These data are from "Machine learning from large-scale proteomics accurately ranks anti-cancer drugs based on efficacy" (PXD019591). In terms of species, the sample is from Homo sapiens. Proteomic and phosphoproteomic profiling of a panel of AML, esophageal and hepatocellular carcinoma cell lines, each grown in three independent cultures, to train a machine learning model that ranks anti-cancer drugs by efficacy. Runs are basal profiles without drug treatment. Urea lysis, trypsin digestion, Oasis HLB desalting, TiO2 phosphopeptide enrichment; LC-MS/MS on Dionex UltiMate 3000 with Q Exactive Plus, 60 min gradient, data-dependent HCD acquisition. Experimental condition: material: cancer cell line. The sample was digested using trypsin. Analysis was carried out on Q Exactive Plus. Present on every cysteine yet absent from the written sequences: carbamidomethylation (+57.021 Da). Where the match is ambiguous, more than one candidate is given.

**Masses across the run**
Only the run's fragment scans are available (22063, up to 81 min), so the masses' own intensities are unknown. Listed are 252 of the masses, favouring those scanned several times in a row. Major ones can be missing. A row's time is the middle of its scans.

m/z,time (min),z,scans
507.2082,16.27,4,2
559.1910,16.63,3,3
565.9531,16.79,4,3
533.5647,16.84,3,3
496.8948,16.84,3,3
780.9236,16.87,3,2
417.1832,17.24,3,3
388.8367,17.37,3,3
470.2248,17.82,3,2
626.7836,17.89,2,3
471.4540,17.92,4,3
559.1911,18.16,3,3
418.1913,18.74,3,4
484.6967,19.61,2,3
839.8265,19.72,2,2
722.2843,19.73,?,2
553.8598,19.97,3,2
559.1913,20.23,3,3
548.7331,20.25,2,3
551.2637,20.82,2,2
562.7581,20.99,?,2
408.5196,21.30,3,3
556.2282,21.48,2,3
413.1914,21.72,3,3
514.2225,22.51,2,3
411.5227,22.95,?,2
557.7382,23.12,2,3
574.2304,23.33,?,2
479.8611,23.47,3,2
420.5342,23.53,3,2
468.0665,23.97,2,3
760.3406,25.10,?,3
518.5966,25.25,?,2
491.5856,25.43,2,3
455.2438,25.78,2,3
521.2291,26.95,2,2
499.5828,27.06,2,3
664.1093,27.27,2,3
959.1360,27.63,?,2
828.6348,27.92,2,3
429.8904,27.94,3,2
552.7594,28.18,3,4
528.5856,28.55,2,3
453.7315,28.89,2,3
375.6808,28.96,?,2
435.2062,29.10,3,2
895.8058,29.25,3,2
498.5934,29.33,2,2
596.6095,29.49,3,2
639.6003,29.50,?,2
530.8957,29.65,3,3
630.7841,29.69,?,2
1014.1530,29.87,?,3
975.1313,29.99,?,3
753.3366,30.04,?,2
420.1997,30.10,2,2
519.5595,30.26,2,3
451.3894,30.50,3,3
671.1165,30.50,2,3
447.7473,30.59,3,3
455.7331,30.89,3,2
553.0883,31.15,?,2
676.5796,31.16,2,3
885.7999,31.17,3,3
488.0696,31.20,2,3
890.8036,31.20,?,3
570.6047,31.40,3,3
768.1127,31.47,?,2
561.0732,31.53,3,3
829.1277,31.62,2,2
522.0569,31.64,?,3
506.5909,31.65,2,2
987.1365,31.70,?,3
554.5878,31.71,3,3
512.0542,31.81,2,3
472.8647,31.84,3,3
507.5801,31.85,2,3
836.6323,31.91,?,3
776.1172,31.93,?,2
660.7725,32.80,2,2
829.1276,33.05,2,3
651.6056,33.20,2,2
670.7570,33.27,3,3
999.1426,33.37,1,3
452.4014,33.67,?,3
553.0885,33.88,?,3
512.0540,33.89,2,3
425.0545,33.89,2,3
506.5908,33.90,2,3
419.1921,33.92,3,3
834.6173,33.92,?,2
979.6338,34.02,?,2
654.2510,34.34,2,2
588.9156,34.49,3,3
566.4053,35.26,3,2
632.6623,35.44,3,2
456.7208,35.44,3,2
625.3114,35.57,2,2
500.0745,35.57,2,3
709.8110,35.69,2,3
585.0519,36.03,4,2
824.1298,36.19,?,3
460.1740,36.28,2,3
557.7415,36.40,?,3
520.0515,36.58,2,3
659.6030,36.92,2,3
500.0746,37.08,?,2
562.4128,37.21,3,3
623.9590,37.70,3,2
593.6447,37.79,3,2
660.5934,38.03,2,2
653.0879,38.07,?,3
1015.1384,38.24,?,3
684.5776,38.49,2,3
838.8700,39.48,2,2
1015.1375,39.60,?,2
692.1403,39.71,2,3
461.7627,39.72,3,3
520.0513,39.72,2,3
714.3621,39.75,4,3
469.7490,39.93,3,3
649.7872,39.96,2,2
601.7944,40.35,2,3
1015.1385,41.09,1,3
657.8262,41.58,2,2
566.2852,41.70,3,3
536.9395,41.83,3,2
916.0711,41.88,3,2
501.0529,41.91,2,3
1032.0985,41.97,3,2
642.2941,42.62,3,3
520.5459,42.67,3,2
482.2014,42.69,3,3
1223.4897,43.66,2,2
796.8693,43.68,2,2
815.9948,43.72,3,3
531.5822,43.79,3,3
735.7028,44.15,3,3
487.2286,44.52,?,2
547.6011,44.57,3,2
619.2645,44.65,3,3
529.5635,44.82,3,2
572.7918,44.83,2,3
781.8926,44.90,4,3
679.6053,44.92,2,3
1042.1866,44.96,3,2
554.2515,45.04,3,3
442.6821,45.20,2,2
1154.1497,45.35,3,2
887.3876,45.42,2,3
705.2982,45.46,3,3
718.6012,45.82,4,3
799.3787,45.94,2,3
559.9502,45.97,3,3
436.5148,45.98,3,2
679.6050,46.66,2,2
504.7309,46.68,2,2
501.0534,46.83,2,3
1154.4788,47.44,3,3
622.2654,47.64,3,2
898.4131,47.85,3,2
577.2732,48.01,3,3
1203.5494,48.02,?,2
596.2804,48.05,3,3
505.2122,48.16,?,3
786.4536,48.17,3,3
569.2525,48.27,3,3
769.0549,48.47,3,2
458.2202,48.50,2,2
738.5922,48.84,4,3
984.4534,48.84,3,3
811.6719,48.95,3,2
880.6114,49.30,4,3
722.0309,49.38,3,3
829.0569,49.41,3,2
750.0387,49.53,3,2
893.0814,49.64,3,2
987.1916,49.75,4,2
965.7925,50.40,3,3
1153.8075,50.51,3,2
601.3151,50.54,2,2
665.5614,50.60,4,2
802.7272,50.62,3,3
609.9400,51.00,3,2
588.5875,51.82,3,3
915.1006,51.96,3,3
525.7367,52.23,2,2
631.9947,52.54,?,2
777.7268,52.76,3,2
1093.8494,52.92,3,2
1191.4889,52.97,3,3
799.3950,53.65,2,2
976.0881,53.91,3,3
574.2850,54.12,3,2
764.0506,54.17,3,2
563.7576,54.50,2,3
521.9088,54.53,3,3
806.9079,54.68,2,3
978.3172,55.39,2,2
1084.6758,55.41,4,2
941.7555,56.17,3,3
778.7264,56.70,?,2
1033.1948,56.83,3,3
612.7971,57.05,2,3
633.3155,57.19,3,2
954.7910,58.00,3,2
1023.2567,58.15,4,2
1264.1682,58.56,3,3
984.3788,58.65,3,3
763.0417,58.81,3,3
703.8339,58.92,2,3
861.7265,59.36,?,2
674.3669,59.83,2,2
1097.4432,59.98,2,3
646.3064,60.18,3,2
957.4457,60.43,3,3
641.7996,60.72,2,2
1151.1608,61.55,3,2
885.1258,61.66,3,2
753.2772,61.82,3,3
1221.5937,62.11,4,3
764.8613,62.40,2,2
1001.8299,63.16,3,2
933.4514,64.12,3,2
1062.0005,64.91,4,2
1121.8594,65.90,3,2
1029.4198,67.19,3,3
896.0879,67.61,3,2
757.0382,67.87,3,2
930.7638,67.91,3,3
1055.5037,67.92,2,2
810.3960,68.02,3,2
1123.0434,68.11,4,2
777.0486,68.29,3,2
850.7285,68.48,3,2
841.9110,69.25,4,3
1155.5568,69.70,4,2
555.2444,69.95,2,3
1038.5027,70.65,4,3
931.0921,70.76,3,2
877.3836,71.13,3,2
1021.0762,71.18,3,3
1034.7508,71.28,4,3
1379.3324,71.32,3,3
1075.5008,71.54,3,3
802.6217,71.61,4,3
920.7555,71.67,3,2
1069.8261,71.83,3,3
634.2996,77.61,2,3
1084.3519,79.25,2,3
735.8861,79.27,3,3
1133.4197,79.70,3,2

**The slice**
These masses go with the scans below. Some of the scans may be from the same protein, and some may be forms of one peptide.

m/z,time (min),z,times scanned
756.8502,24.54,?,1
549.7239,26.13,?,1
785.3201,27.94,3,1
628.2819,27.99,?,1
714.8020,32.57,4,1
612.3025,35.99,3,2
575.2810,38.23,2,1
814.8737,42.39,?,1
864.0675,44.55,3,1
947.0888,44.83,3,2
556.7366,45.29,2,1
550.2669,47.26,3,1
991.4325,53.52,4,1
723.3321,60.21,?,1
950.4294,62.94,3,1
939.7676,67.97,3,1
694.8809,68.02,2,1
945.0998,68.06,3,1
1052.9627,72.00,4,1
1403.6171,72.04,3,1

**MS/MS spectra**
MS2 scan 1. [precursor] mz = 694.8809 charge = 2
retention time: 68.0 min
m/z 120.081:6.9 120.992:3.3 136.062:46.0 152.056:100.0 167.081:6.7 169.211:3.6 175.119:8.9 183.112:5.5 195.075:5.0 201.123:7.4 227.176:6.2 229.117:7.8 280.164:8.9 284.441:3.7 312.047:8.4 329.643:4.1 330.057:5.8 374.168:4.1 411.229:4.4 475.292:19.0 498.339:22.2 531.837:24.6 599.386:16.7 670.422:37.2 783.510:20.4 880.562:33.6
Candidates, best first: {"LDLS[Phospho]PLATPIIR": "99%"}
Source protein: Cyclic AMP-dependent transcription factor ATF-2 (ATF2, P15336)
Matched peaks: 175.119 (y1+), 498.339 (y4+), 599.386 (y5+), 670.422 (y6+), 783.510 (y7+), 880.562 (y8+), 229.117 (b2+), 475.292 (y9-H3PO4++), 531.837 (y10-H3PO4++), 411.229 (b4-H3PO4+), 201.123 (a2+), 227.176 (II internal)

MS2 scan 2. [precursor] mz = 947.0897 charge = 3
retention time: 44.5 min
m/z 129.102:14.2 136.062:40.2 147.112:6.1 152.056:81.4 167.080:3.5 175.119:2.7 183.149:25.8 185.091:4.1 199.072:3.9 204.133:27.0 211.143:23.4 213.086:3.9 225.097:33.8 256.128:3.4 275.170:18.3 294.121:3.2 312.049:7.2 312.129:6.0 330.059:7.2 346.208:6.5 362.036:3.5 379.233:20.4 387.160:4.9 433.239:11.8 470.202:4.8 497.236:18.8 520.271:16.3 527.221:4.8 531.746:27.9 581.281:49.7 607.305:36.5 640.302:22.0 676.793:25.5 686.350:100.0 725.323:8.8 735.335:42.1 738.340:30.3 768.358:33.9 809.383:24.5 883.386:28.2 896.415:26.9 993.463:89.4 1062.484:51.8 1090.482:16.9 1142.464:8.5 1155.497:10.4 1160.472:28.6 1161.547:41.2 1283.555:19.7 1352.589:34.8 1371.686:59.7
Candidates, best first: {"SHSTGGLQDTGNQSPLVS[Phospho]PSAMSSSAAGK": "99%"}
Source protein: Neuron navigator 3 (NAV3, Q8IVL0)
Matched peaks: 147.112 (y1+), 204.133 (y2+), 275.170 (y3+), 346.208 (y4+), 433.239 (y5+), 520.271 (y6+), 607.305 (y7+), 738.340 (y8+), 809.383 (y9+), 896.415 (y10+), 993.463 (y11+), 497.236 (y11++), 735.335 (y15++), 225.097 (b2+), 312.129 (b3+), 470.202 (b5+), 527.221 (b6+), 640.302 (b7+), 768.358 (b8+), 883.386 (b9+), 1155.497 (b12+), 1283.555 (b13+), 129.102 (y1-H2O+), 1062.484 (y12-H3PO4+), 531.746 (y12-H3PO4++), 1161.547 (y13-H3PO4+), 581.281 (y13-H3PO4++), 1371.686 (y15-H3PO4+), 686.350 (y15-H3PO4++), 294.121 (b3-H2O+), 1352.589 (b14-H2O+), 676.793 (b14-H2O++), 725.323 (b15-H2O++), 167.080 (SP-H2O internal), 183.149 (PL-CO internal), 185.091 (SP internal), 211.143 (PL internal), 256.128 (PSA internal), 387.160 (GNQS internal)

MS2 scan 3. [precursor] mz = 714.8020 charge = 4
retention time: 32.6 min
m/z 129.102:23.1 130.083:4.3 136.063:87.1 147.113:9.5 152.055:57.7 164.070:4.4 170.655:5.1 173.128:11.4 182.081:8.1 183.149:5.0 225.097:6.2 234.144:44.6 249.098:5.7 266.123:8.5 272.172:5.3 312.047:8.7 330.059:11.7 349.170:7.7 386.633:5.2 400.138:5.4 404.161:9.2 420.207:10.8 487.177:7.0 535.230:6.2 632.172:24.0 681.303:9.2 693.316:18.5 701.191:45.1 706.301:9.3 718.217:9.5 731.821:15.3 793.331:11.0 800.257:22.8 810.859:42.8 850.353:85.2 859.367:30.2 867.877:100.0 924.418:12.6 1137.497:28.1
Candidates, best first: {"QHS[Phospho]SESVSSINSATSHSSIGSGNDADSK": "45%", "QHSS[Phospho]ESVSSINSATSHSSIGSGNDADSK": "30%", "QHSSES[Phospho]VSSINSATSHSSIGSGNDADSK": "15%"}
The site of the modification is ambiguous.
Source protein: Neuron navigator 3 (NAV3, Q8IVL0)
Matched peaks, taking the likeliest candidate: 147.113 (y1+), 234.144 (y2+), 349.170 (y3+), 420.207 (y4+), 535.230 (y5+), 706.301 (y7+), 793.331 (y8+), 850.353 (y9+), 1137.497 (y12+), 681.303 (y14++), 731.821 (y15++), 810.859 (y17++), 867.877 (y18++), 924.418 (y19++), 266.123 (b2+), 129.102 (y1-H2O+), 859.367 (y18-NH3++), 249.098 (b2-NH3+), 632.172 (b5-NH3+), 718.217 (b6-H2O+), 225.097 (SH internal)

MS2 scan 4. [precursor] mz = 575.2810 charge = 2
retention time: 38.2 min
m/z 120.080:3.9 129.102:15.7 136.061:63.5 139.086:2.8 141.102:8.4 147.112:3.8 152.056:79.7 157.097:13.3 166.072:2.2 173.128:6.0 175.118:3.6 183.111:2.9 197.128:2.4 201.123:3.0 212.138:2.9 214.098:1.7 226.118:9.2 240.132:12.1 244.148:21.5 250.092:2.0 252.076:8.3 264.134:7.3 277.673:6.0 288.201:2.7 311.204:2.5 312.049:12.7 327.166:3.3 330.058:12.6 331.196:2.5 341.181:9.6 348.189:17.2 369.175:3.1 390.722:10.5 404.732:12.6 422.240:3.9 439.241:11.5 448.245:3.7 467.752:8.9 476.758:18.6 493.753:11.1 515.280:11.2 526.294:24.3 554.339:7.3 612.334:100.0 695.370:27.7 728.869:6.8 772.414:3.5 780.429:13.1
Candidates, best first: {"VGSLT[Phospho]PPSSPK": "98%"}
Source protein: AP2-associated protein kinase 1 (AAK1, Q2M2I8)
Matched peaks: 147.112 (y1+), 331.196 (y3+), 515.280 (y5+), 612.334 (y6+), 157.097 (b2+), 695.370 (y7-H3PO4+), 348.189 (y7-H3PO4++), 404.732 (y8-H3PO4++), 448.245 (y9-H3PO4++), 476.758 (y10-H3PO4++), 139.086 (b2-H2O+), 226.118 (b3-H2O+), 129.102 (a2+), 526.294 (precursor-H3PO4++), 173.128 (SL-CO internal), 183.111 (SL-H2O internal), 201.123 (SL internal), 369.175 (PPSS internal)

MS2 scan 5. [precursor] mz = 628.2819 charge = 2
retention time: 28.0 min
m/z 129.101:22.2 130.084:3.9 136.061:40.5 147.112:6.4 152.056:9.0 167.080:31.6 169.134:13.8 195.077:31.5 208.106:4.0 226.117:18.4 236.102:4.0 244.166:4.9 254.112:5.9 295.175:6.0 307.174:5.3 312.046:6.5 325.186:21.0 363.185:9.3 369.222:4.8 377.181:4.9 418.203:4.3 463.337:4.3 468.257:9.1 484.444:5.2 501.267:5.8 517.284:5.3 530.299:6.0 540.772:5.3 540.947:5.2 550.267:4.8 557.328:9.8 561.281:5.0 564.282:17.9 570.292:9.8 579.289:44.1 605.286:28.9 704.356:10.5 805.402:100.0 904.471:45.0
Candidates, best first: {"SS[Phospho]PVTVNQTDK": "70%", "S[Phospho]SPVTVNQTDK": "25%"}
The site of the modification is ambiguous.
Source protein: Neuron navigator 3 (NAV3, Q8IVL0)
Matched peaks, taking the likeliest candidate: 147.112 (y1+), 363.185 (y3+), 605.286 (y5+), 704.356 (y6+), 805.402 (y7+), 904.471 (y8+), 501.267 (y9++), 129.101 (y1-H2O+), 130.084 (y1-NH3+), 254.112 (b3-H3PO4+), 579.289 (precursor-H3PO4++)

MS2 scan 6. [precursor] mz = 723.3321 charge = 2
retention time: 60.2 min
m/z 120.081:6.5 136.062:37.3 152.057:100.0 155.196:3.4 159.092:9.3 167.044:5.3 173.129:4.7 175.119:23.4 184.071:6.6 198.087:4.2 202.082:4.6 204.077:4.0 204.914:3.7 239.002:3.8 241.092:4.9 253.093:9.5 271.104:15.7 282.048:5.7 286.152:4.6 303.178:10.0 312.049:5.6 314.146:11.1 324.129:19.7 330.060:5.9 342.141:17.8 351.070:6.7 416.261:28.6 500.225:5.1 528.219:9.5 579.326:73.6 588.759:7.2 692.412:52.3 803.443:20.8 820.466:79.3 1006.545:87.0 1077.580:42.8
Candidates, best first: {"S[Phospho]NSAWQIYLQR": "85%", "SNS[Phospho]AWQIYLQR": "15%"}
The site of the modification is ambiguous.
Source protein: Misshapen-like kinase 1 (MINK1, Q8N4C8)
Matched peaks, taking the likeliest candidate: 175.119 (y1+), 303.178 (y2+), 416.261 (y3+), 579.326 (y4+), 692.412 (y5+), 820.466 (y6+), 1006.545 (y7+), 1077.580 (y8+), 282.048 (b2+), 286.152 (y2-NH3+), 803.443 (y6-NH3+), 184.071 (b2-H3PO4+), 271.104 (b3-H3PO4+), 351.070 (b3-H2O+), 342.141 (b4-H3PO4+), 528.219 (b5-H3PO4+), 202.082 (NS internal), 159.092 (imm W)

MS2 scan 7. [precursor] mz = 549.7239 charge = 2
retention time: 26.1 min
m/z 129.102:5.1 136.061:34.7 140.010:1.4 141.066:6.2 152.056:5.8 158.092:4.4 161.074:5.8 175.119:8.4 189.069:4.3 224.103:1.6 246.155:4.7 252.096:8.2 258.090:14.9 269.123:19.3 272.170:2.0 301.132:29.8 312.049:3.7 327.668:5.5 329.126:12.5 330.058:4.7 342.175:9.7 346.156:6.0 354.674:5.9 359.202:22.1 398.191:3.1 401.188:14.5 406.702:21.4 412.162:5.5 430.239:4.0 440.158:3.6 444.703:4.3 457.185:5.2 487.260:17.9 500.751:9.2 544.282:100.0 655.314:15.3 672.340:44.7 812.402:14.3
Candidates, best first: {"GMS[Phospho]AQGGAPSR": "99%"}
Source protein: Neuron navigator 3 (NAV3, Q8IVL0)
Matched peaks: 175.119 (y1+), 359.202 (y3+), 430.239 (y4+), 487.260 (y5+), 544.282 (y6+), 672.340 (y7+), 189.069 (b2+), 158.092 (y1-NH3+), 342.175 (y3-NH3+), 655.314 (y7-NH3+), 327.668 (y7-H2O++), 812.402 (y9-H3PO4+), 406.702 (y9-H3PO4++), 258.090 (b3-H3PO4+), 329.126 (b4-H3PO4+), 457.185 (b5-H3PO4+), 161.074 (a2+)

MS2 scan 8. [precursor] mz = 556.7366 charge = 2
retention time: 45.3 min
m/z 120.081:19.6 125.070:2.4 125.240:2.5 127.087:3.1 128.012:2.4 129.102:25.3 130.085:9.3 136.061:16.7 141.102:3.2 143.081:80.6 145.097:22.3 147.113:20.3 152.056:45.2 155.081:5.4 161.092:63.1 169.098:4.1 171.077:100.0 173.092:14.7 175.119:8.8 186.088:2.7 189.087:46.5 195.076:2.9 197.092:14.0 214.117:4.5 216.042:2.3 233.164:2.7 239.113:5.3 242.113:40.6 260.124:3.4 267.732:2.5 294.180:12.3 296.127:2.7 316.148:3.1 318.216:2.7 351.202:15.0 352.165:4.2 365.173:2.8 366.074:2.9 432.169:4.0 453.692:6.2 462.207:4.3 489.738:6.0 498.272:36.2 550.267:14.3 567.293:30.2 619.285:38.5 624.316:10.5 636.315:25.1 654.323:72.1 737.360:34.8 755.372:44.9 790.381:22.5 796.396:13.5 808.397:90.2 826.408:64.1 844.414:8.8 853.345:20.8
Candidates, best first: {"STATSS[Phospho]FGFK": "80%", "STATS[Phospho]SFGFK": "15%"}
The site of the modification is ambiguous.
Source protein: Neuron navigator 3 (NAV3, Q8IVL0)
Matched peaks, taking the likeliest candidate: 147.113 (y1+), 294.180 (y2+), 351.202 (y3+), 498.272 (y4+), 853.345 (y7+), 189.087 (b2+), 260.124 (b3+), 129.102 (y1-H2O+), 130.085 (y1-NH3+), 567.293 (y5-H3PO4+), 654.323 (y6-H3PO4+), 755.372 (y7-H3PO4+), 826.408 (y8-H3PO4+), 453.692 (y8-H2O++), 171.077 (b2-H2O+), 242.113 (b3-H2O+), 161.092 (a2+), 145.097 (TA-CO internal), 155.081 (TA-H2O internal), 173.092 (TA internal), 352.165 (FGF internal), 120.081 (imm F)

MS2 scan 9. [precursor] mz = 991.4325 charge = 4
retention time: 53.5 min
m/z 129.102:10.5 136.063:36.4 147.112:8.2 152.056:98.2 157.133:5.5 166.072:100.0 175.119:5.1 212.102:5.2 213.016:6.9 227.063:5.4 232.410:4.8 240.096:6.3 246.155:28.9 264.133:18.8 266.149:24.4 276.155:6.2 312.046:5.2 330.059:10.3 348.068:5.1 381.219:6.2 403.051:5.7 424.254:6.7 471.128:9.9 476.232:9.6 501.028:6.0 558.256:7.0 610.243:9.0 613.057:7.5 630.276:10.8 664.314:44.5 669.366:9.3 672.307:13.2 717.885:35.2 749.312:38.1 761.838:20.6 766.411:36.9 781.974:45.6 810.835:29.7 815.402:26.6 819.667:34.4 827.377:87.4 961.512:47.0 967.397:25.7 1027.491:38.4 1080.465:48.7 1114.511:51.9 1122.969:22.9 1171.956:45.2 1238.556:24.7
Candidates, best first: unidentified

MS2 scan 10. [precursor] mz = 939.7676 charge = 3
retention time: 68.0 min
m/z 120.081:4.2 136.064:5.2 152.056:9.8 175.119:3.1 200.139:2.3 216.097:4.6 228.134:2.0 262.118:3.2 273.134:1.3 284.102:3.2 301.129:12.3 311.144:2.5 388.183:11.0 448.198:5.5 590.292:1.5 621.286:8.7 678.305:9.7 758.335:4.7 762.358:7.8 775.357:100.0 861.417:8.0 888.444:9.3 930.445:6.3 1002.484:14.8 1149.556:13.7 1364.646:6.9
Candidates, best first: {"YHFSNLVS[Phospho]PTNLSQFNLPGPSMMR": "90%", "YHFSNLVSPT[Phospho]NLSQFNLPGPSMMR": "5%"}
The site of the modification is ambiguous.
Source protein: Neuron navigator 3 (NAV3, Q8IVL0)
Matched peaks, taking the likeliest candidate: 175.119 (y1+), 621.286 (y5+), 311.144 (y5++), 678.305 (y6+), 775.357 (y7+), 388.183 (y7++), 888.444 (y8+), 1002.484 (y9+), 1149.556 (y10+), 1364.646 (y12+), 301.129 (b2+), 448.198 (b3+), 762.358 (b6+), 861.417 (b7+), 758.335 (y7-NH3+), 930.445 (b8-H3PO4+), 273.134 (a2+), 200.139 (NL-CO internal), 216.097 (TN internal), 228.134 (NL internal), 262.118 (FN internal), 120.081 (imm F)

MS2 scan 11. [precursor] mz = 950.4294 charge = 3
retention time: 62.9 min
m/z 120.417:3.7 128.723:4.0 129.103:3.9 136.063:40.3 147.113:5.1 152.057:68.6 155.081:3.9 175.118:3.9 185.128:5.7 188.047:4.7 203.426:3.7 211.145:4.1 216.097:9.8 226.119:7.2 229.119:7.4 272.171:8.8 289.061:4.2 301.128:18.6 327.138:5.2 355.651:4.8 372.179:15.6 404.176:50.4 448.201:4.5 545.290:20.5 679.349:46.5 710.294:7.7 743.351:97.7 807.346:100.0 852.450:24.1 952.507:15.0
Against scan 10, this peptide measures about 31.99 Da heavier. The peaks in common include scan 10's b2+, b3+ and y1+. Moved by the same mass, divided by the ion's charge: scan 10's y5++ to 327.138, y6+ to 710.294, y7+ to 807.346, y7++ to 404.176.
Candidates, best first: {"YHFSNLVS[Phospho]PTNLSQFNLPGPSM[Oxidation]M[Oxidation]R": "60%", "YHFSNLVSPTNLS[Phospho]QFNLPGPSM[Oxidation]M[Oxidation]R": "15%", "YHFS[Phospho]NLVSPTNLSQFNLPGPSM[Oxidation]M[Oxidation]R": "10%"}
The site of the modification is ambiguous.
Source protein: Neuron navigator 3 (NAV3, Q8IVL0)
Matched peaks, taking the likeliest candidate: 175.118 (y1+), 327.138 (y5++), 710.294 (y6+), 355.651 (y6++), 807.346 (y7+), 404.176 (y7++), 301.128 (b2+), 448.201 (b3+), 743.351 (y7-CH4SO+), 372.179 (y7-CH4SO++)

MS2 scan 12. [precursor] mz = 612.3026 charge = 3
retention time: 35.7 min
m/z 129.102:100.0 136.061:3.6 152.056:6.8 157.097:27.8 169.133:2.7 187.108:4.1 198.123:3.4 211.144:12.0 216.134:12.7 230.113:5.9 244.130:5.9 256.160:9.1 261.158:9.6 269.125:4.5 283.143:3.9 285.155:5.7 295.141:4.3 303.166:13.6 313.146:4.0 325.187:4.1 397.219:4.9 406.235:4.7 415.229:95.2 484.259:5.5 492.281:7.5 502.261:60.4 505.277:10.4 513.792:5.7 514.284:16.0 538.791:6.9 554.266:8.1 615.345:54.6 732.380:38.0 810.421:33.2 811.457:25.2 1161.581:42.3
Candidates, best first: {"VGVSSKPDSS[Phospho]PVLSPGNK": "50%", "VGVS[Phospho]SKPDSSPVLSPGNK": "15%", "VGVSS[Phospho]KPDSSPVLSPGNK": "15%", "VGVSSKPDS[Phospho]SPVLSPGNK": "10%"}
The site of the modification is ambiguous.
Source protein: Misshapen-like kinase 1 (MINK1, Q8N4C8)
Matched peaks, taking the likeliest candidate: 261.158 (y2+), 415.229 (y4+), 502.261 (y5+), 615.345 (y6+), 406.235 (y8++), 157.097 (b2+), 244.130 (y2-NH3+), 397.219 (y4-H2O+), 325.187 (b4-H2O+), 129.102 (a2+), 187.108 (VS internal), 198.123 (SK-H2O internal), 216.134 (SK internal), 269.125 (PGN internal), 285.155 (SSK-H2O internal), 303.166 (SSK internal)

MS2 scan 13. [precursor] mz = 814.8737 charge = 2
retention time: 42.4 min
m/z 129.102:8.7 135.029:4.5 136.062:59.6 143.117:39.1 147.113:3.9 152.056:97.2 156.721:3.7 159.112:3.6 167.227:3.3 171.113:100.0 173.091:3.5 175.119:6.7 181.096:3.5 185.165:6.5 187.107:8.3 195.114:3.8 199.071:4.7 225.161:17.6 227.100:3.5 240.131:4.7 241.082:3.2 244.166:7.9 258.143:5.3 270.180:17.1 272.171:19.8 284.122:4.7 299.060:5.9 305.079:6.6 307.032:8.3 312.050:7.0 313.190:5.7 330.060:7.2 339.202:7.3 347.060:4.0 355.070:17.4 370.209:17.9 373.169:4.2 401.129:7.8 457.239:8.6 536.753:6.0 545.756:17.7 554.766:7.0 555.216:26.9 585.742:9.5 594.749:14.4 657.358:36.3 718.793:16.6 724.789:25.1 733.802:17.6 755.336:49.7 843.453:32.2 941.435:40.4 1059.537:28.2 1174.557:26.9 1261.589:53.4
Candidates, best first: {"VAVSDSESVSLSGS[Phospho]PK": "98%"}
Source protein: Neuron navigator 3 (NAV3, Q8IVL0)
Matched peaks: 147.113 (y1+), 244.166 (y2+), 555.216 (y5+), 755.336 (y7+), 941.435 (y9+), 171.113 (b2+), 270.180 (b3+), 129.102 (y1-H2O+), 313.190 (y3-H3PO4+), 370.209 (y4-H3PO4+), 457.239 (y5-H3PO4+), 657.358 (y7-H3PO4+), 843.453 (y9-H3PO4+), 1059.537 (y11-H3PO4+), 1174.557 (y12-H3PO4+), 1261.589 (y13-H3PO4+), 339.202 (b4-H2O+), 143.117 (a2+), 159.112 (VS-CO internal), 187.107 (VS internal), 258.143 (AVS internal), 373.169 (AVSD internal)

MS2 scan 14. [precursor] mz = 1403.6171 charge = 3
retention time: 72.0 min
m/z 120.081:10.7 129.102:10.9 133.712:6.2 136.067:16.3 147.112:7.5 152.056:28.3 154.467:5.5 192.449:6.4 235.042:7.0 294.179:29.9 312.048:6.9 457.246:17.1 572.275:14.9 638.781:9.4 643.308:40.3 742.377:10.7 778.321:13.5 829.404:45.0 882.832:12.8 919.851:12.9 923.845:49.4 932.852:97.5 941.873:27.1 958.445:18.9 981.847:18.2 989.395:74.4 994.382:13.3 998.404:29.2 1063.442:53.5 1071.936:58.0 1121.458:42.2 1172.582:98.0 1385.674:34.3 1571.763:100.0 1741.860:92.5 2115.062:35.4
Candidates, best first: {"DQGS[Phospho]RHDSEQDNSDNNTIFVQGLGENVTIESVADYFK": "85%", "DQGSRHDS[Phospho]EQDNSDNNTIFVQGLGENVTIESVADYFK": "5%", "DQGSRHDSEQDNS[Phospho]DNNTIFVQGLGENVTIESVADYFK": "5%"}
The site of the modification is ambiguous.
Source protein: RNA-binding protein FUS (FUS, P35637)
Matched peaks, taking the likeliest candidate: 147.112 (y1+), 294.179 (y2+), 457.246 (y3+), 572.275 (y4+), 643.308 (y5+), 742.377 (y6+), 829.404 (y7+), 958.445 (y8+), 1172.582 (y10+), 1385.674 (y12+), 1571.763 (y14+), 1741.860 (y16+), 129.102 (y1-H2O+), 778.321 (b7-H3PO4+), 994.382 (b9-H3PO4+), 941.873 (b17-H3PO4++), 981.847 (b17-H2O++), 998.404 (b18-H3PO4++), 1071.936 (b19-H3PO4++), 1121.458 (b20-H3PO4++), 120.081 (imm F)

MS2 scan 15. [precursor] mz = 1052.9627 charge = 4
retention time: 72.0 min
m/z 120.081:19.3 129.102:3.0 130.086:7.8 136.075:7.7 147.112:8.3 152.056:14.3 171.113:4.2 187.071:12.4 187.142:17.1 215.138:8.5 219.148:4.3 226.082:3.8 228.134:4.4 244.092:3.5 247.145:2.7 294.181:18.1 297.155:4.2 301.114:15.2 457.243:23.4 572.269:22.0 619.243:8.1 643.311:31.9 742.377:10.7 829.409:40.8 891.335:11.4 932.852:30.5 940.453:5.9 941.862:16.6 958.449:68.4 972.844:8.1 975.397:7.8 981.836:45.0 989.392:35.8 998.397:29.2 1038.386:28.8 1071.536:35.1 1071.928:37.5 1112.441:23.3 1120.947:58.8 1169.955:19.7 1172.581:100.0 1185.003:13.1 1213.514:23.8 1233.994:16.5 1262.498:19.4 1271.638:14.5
Candidates, best first: {"DQGSRHDS[Phospho]EQDNSDNNTIFVQGLGENVTIESVADYFK": "45%", "DQGS[Phospho]RHDSEQDNSDNNTIFVQGLGENVTIESVADYFK": "40%", "DQGSRHDSEQDNS[Phospho]DNNTIFVQGLGENVTIESVADYFK": "10%"}
The site of the modification is ambiguous.
Source protein: RNA-binding protein FUS (FUS, P35637)
Matched peaks, taking the likeliest candidate: 147.112 (y1+), 294.181 (y2+), 457.243 (y3+), 572.269 (y4+), 643.311 (y5+), 742.377 (y6+), 829.409 (y7+), 958.449 (y8+), 1071.536 (y9+), 1172.581 (y10+), 1271.638 (y11+), 244.092 (b2+), 301.114 (b3+), 129.102 (y1-H2O+), 130.086 (y1-NH3+), 226.082 (b2-H2O+), 619.243 (b11-H3PO4++), 891.335 (b16-H3PO4++), 941.862 (b17-H3PO4++), 981.836 (b17-H2O++), 998.397 (b18-H3PO4++), 1038.386 (b18-H2O++), 1071.928 (b19-H3PO4++), 171.113 (GL internal), 187.071 (GE internal), 187.142 (TI-CO internal), 215.138 (TI internal), 219.148 (FV-CO internal), 228.134 (VQ internal), 247.145 (FV internal), 120.081 (imm F), 136.075 (imm Y)

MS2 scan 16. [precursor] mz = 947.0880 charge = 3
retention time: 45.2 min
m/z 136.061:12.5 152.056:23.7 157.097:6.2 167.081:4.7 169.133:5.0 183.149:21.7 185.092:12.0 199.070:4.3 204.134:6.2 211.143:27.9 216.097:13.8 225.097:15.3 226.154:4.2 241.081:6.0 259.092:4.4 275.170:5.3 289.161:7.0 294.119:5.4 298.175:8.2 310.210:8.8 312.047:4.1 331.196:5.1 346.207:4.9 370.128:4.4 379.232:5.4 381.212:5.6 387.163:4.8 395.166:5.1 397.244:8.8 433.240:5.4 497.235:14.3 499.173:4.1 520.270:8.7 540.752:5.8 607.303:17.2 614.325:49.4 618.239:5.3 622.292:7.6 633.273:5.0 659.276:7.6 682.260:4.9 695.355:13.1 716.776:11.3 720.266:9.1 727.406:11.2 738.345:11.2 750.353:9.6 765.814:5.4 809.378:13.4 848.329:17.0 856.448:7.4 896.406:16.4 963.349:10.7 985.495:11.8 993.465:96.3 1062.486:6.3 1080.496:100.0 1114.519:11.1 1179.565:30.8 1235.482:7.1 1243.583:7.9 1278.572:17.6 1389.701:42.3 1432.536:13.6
The same precursor as scan 2. A modification may sit on another residue here, which would move the fragments between the two sites. The peaks in common include that scan's y5+, y6+, y7+, y8+, y9+, y10+, y11+ and y11++.
Candidates, best first: {"SHS[Phospho]TGGLQDTGNQSPLVSPSAMSSSAAGK": "80%", "SHST[Phospho]GGLQDTGNQSPLVSPSAMSSSAAGK": "15%"}
The site of the modification is ambiguous.
Source protein: Neuron navigator 3 (NAV3, Q8IVL0)
Matched peaks, taking the likeliest candidate: 204.134 (y2+), 275.170 (y3+), 346.207 (y4+), 433.240 (y5+), 520.270 (y6+), 607.303 (y7+), 738.345 (y8+), 809.378 (y9+), 896.406 (y10+), 993.465 (y11+), 497.235 (y11++), 1080.496 (y12+), 540.752 (y12++), 1179.565 (y13+), 1389.701 (y15+), 695.355 (y15++), 225.097 (b2+), 720.266 (b7+), 848.329 (b8+), 963.349 (b9+), 618.239 (b12++), 682.260 (b13++), 1062.486 (y12-H2O+), 294.119 (b3-H3PO4+), 395.166 (b4-H3PO4+), 622.292 (b7-H3PO4+), 750.353 (b8-H3PO4+), 633.273 (b13-H3PO4++), 1432.536 (b14-H2O+), 716.776 (b14-H2O++), 157.097 (SP-CO internal), 167.081 (SP-H2O internal), 183.149 (PL-CO internal), 185.092 (SP internal), 211.143 (PL internal), 216.097 (QS internal), 298.175 (SPL internal), 310.210 (PLV internal), 387.163 (GNQS internal), 397.244 (SPLV internal)

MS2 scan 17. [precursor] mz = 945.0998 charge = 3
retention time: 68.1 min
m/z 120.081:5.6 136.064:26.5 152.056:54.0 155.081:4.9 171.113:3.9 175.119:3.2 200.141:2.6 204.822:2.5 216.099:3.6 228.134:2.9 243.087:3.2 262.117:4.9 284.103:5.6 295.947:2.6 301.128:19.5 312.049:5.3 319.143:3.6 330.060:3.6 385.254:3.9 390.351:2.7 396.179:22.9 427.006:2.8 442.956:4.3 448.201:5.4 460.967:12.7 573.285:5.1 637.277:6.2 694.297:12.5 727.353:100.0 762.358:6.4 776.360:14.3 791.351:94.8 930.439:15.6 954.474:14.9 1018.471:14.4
Candidates, best first: {"YHFSNLVS[Phospho]PTNLSQFNLPGPSMM[Oxidation]R": "45%", "YHFSNLVS[Phospho]PTNLSQFNLPGPSM[Oxidation]MR": "40%", "YHFSNLVSPTNLS[Phospho]QFNLPGPSM[Oxidation]MR": "5%"}
The site of the modification is ambiguous.
Source protein: Neuron navigator 3 (NAV3, Q8IVL0)
Matched peaks, taking the likeliest candidate: 175.119 (y1+), 637.277 (y5+), 319.143 (y5++), 694.297 (y6+), 791.351 (y7+), 396.179 (y7++), 1018.471 (y9+), 301.128 (b2+), 448.201 (b3+), 762.358 (b6+), 727.353 (y7-CH4SO+), 954.474 (y9-CH4SO+), 930.439 (b8-H3PO4+), 155.081 (PG internal), 216.099 (TN internal), 228.134 (NL internal), 262.117 (FN internal), 120.081 (imm F)

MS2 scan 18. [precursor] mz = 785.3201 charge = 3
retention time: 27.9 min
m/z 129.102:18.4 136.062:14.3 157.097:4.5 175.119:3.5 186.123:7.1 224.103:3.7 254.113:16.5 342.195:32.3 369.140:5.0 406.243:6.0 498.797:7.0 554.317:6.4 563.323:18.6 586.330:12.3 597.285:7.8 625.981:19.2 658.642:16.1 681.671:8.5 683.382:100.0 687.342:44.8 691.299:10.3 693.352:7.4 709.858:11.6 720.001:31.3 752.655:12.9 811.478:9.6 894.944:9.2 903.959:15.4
Candidates, best first: {"S[Phospho]PSDAGKS[Phospho]S[Phospho]GDEGKKPPSGIGR": "45%", "SPS[Phospho]DAGKS[Phospho]S[Phospho]GDEGKKPPSGIGR": "20%", "S[Phospho]PS[Phospho]DAGKS[Phospho]SGDEGKKPPSGIGR": "5%", "S[Phospho]PS[Phospho]DAGKSS[Phospho]GDEGKKPPSGIGR": "5%"}
The site of the modification is ambiguous.
Source protein: Neuron navigator 3 (NAV3, Q8IVL0), if the peptide is right
Matched peaks, taking the likeliest candidate: 175.119 (y1+), 586.330 (y6+), 683.382 (y7+), 342.195 (y7++), 811.478 (y8+), 406.243 (y8++), 498.797 (y10++), 563.323 (y11++), 554.317 (y11-H2O++), 254.113 (b3-H3PO4+), 369.140 (b4-H3PO4+), 752.655 (precursor-H3PO4+++), 186.123 (GK internal)

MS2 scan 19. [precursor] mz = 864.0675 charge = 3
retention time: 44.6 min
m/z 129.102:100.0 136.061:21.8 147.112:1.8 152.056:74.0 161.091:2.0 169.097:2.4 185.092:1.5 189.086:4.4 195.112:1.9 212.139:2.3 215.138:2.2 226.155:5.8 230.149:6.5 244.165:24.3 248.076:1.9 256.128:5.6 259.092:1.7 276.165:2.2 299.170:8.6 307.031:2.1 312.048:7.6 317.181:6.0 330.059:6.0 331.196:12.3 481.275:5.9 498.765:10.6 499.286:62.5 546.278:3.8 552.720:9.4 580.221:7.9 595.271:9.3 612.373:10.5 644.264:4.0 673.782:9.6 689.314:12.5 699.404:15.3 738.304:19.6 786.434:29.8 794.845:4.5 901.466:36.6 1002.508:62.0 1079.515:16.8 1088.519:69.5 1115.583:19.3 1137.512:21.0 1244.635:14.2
Candidates, best first: {"STKPPS[Phospho]SHSDIEELTDSSLPASPK": "35%", "STKPPSS[Phospho]HSDIEELTDSSLPASPK": "35%", "STKPPSSHS[Phospho]DIEELTDSSLPASPK": "30%"}
The site of the modification is ambiguous.
Source protein: Neuron navigator 3 (NAV3, Q8IVL0)
Matched peaks, taking the likeliest candidate: 147.112 (y1+), 244.165 (y2+), 331.196 (y3+), 499.286 (y5+), 612.373 (y6+), 699.404 (y7+), 786.434 (y8+), 901.466 (y9+), 1002.508 (y10+), 1115.583 (y11+), 1244.635 (y12+), 1137.512 (y21++), 189.086 (b2+), 317.181 (b3+), 552.720 (b10++), 673.782 (b12++), 738.304 (b13++), 794.845 (b14++), 129.102 (y1-H2O+), 226.155 (y2-H2O+), 481.275 (y5-H2O+), 1088.519 (y21-H3PO4++), 299.170 (b3-H2O+), 689.314 (b13-H3PO4++), 161.091 (a2+), 169.097 (PA internal), 185.092 (SP internal), 195.112 (PP internal), 212.139 (TK-H2O internal), 215.138 (LT internal), 230.149 (TK internal), 256.128 (PAS internal), 259.092 (EE internal)

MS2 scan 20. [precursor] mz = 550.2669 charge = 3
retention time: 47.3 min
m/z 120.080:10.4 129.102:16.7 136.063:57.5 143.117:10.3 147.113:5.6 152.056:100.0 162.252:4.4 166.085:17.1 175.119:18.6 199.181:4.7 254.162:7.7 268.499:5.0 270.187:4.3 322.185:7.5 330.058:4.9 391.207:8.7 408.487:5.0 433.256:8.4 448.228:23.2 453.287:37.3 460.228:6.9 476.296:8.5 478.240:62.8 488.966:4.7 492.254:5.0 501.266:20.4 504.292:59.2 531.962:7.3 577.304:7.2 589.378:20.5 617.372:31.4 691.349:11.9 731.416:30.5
Candidates, best first: {"RIYALNENVSS[Phospho]FR": "80%", "RIYALNENVS[Phospho]SFR": "15%"}
The site of the modification is ambiguous.
Source protein: UV radiation resistance-associated gene protein (UVRAG, Q9P2Y5)
Matched peaks, taking the likeliest candidate: 175.119 (y1+), 322.185 (y2+), 270.187 (b2+), 433.256 (b3+), 504.292 (b4+), 617.372 (b5+), 731.416 (b6+), 391.207 (y3-H3PO4+), 478.240 (y4-H3PO4+), 577.304 (y5-H3PO4+), 691.349 (y6-H3PO4+), 476.296 (a4+), 589.378 (a5+), 120.080 (imm F)

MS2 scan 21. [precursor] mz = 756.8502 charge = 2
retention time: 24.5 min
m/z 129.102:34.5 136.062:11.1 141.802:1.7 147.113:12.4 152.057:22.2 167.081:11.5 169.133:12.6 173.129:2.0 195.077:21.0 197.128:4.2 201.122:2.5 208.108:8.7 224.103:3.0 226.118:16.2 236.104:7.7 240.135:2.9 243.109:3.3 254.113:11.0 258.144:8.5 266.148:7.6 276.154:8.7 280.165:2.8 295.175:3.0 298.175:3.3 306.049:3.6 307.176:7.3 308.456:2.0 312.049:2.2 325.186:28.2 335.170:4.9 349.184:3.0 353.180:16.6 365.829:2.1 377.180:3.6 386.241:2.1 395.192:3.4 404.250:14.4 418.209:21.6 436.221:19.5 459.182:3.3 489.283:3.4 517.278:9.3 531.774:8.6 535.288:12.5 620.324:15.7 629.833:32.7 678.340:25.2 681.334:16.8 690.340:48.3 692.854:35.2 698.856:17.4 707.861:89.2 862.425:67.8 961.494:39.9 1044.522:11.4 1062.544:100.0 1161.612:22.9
Candidates, best first: {"SS[Phospho]PVTVNQTDKEK": "80%", "S[Phospho]SPVTVNQTDKEK": "15%"}
The site of the modification is ambiguous.
Source protein: Neuron navigator 3 (NAV3, Q8IVL0)
Matched peaks, taking the likeliest candidate: 147.113 (y1+), 276.154 (y2+), 404.250 (y3+), 620.324 (y5+), 862.425 (y7+), 961.494 (y8+), 1062.544 (y9+), 531.774 (y9++), 1161.612 (y10+), 629.833 (y11++), 129.102 (y1-H2O+), 258.144 (y2-H2O+), 386.241 (y3-H2O+), 1044.522 (y9-H2O+), 254.113 (b3-H3PO4+), 353.180 (b4-H3PO4+), 707.861 (precursor-H3PO4++), 169.133 (PV-CO internal), 173.129 (VT-CO internal), 197.128 (PV internal), 201.122 (VT internal), 243.109 (NQ internal), 280.165 (PVT-H2O internal), 298.175 (PVT internal), 459.182 (NQTD internal)

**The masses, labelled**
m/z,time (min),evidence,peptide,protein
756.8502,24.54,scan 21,SS[Phospho]PVTVNQTDKEK (site uncertain),NAV3
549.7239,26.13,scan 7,GMS[Phospho]AQGGAPSR,NAV3
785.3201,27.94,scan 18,S[Phospho]PSDAGKS[Phospho]S[Phospho]GDEGKKPPSGIGR (only a guess),"NAV3, if the peptide is right"
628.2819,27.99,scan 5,SS[Phospho]PVTVNQTDK (site uncertain),NAV3
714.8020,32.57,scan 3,QHS[Phospho]SESVSSINSATSHSSIGSGNDADSK (site uncertain),NAV3
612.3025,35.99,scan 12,VGVSSKPDSS[Phospho]PVLSPGNK (site uncertain),MINK1
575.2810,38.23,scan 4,VGSLT[Phospho]PPSSPK,AAK1
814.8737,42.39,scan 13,VAVSDSESVSLSGS[Phospho]PK,NAV3
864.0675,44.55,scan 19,STKPPS[Phospho]SHSDIEELTDSSLPASPK (site uncertain),NAV3
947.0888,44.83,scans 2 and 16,SHSTGGLQDTGNQSPLVS[Phospho]PSAMSSSAAGK,NAV3
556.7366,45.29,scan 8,STATSS[Phospho]FGFK (site uncertain),NAV3
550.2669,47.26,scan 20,RIYALNENVSS[Phospho]FR (site uncertain),UVRAG
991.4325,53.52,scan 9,unlabelled,-
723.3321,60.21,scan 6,S[Phospho]NSAWQIYLQR (site uncertain),MINK1
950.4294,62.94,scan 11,YHFSNLVS[Phospho]PTNLSQFNLPGPSM[Oxidation]M[Oxidation]R (site uncertain),NAV3
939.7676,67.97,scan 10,YHFSNLVS[Phospho]PTNLSQFNLPGPSMMR (site uncertain),NAV3
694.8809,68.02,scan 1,LDLS[Phospho]PLATPIIR,ATF2
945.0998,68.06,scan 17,YHFSNLVS[Phospho]PTNLSQFNLPGPSMM[Oxidation]R (site uncertain),NAV3
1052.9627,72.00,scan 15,DQGSRHDS[Phospho]EQDNSDNNTIFVQGLGENVTIESVADYFK (site uncertain),FUS
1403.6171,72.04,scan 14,DQGS[Phospho]RHDSEQDNSDNNTIFVQGLGENVTIESVADYFK (site uncertain),FUS

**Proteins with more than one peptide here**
- Scans 2, 3, 5, 7, 8, 10, 11, 13, 16, 17, 19 and 21: 9 peptides of Neuron navigator 3 (NAV3, Q8IVL0). These scans cover residues 992-1002, 1059-1068, 1189-1201, 1204-1219, 1446-1498, 1667-1694 and 1722-1745 of its 2385 residues. Scan 18 may belong here too.
- Scans 6 and 12: 2 peptides of Misshapen-like kinase 1 (MINK1, Q8N4C8). These scans cover residues 699-709 and 769-786 of its 1332 residues.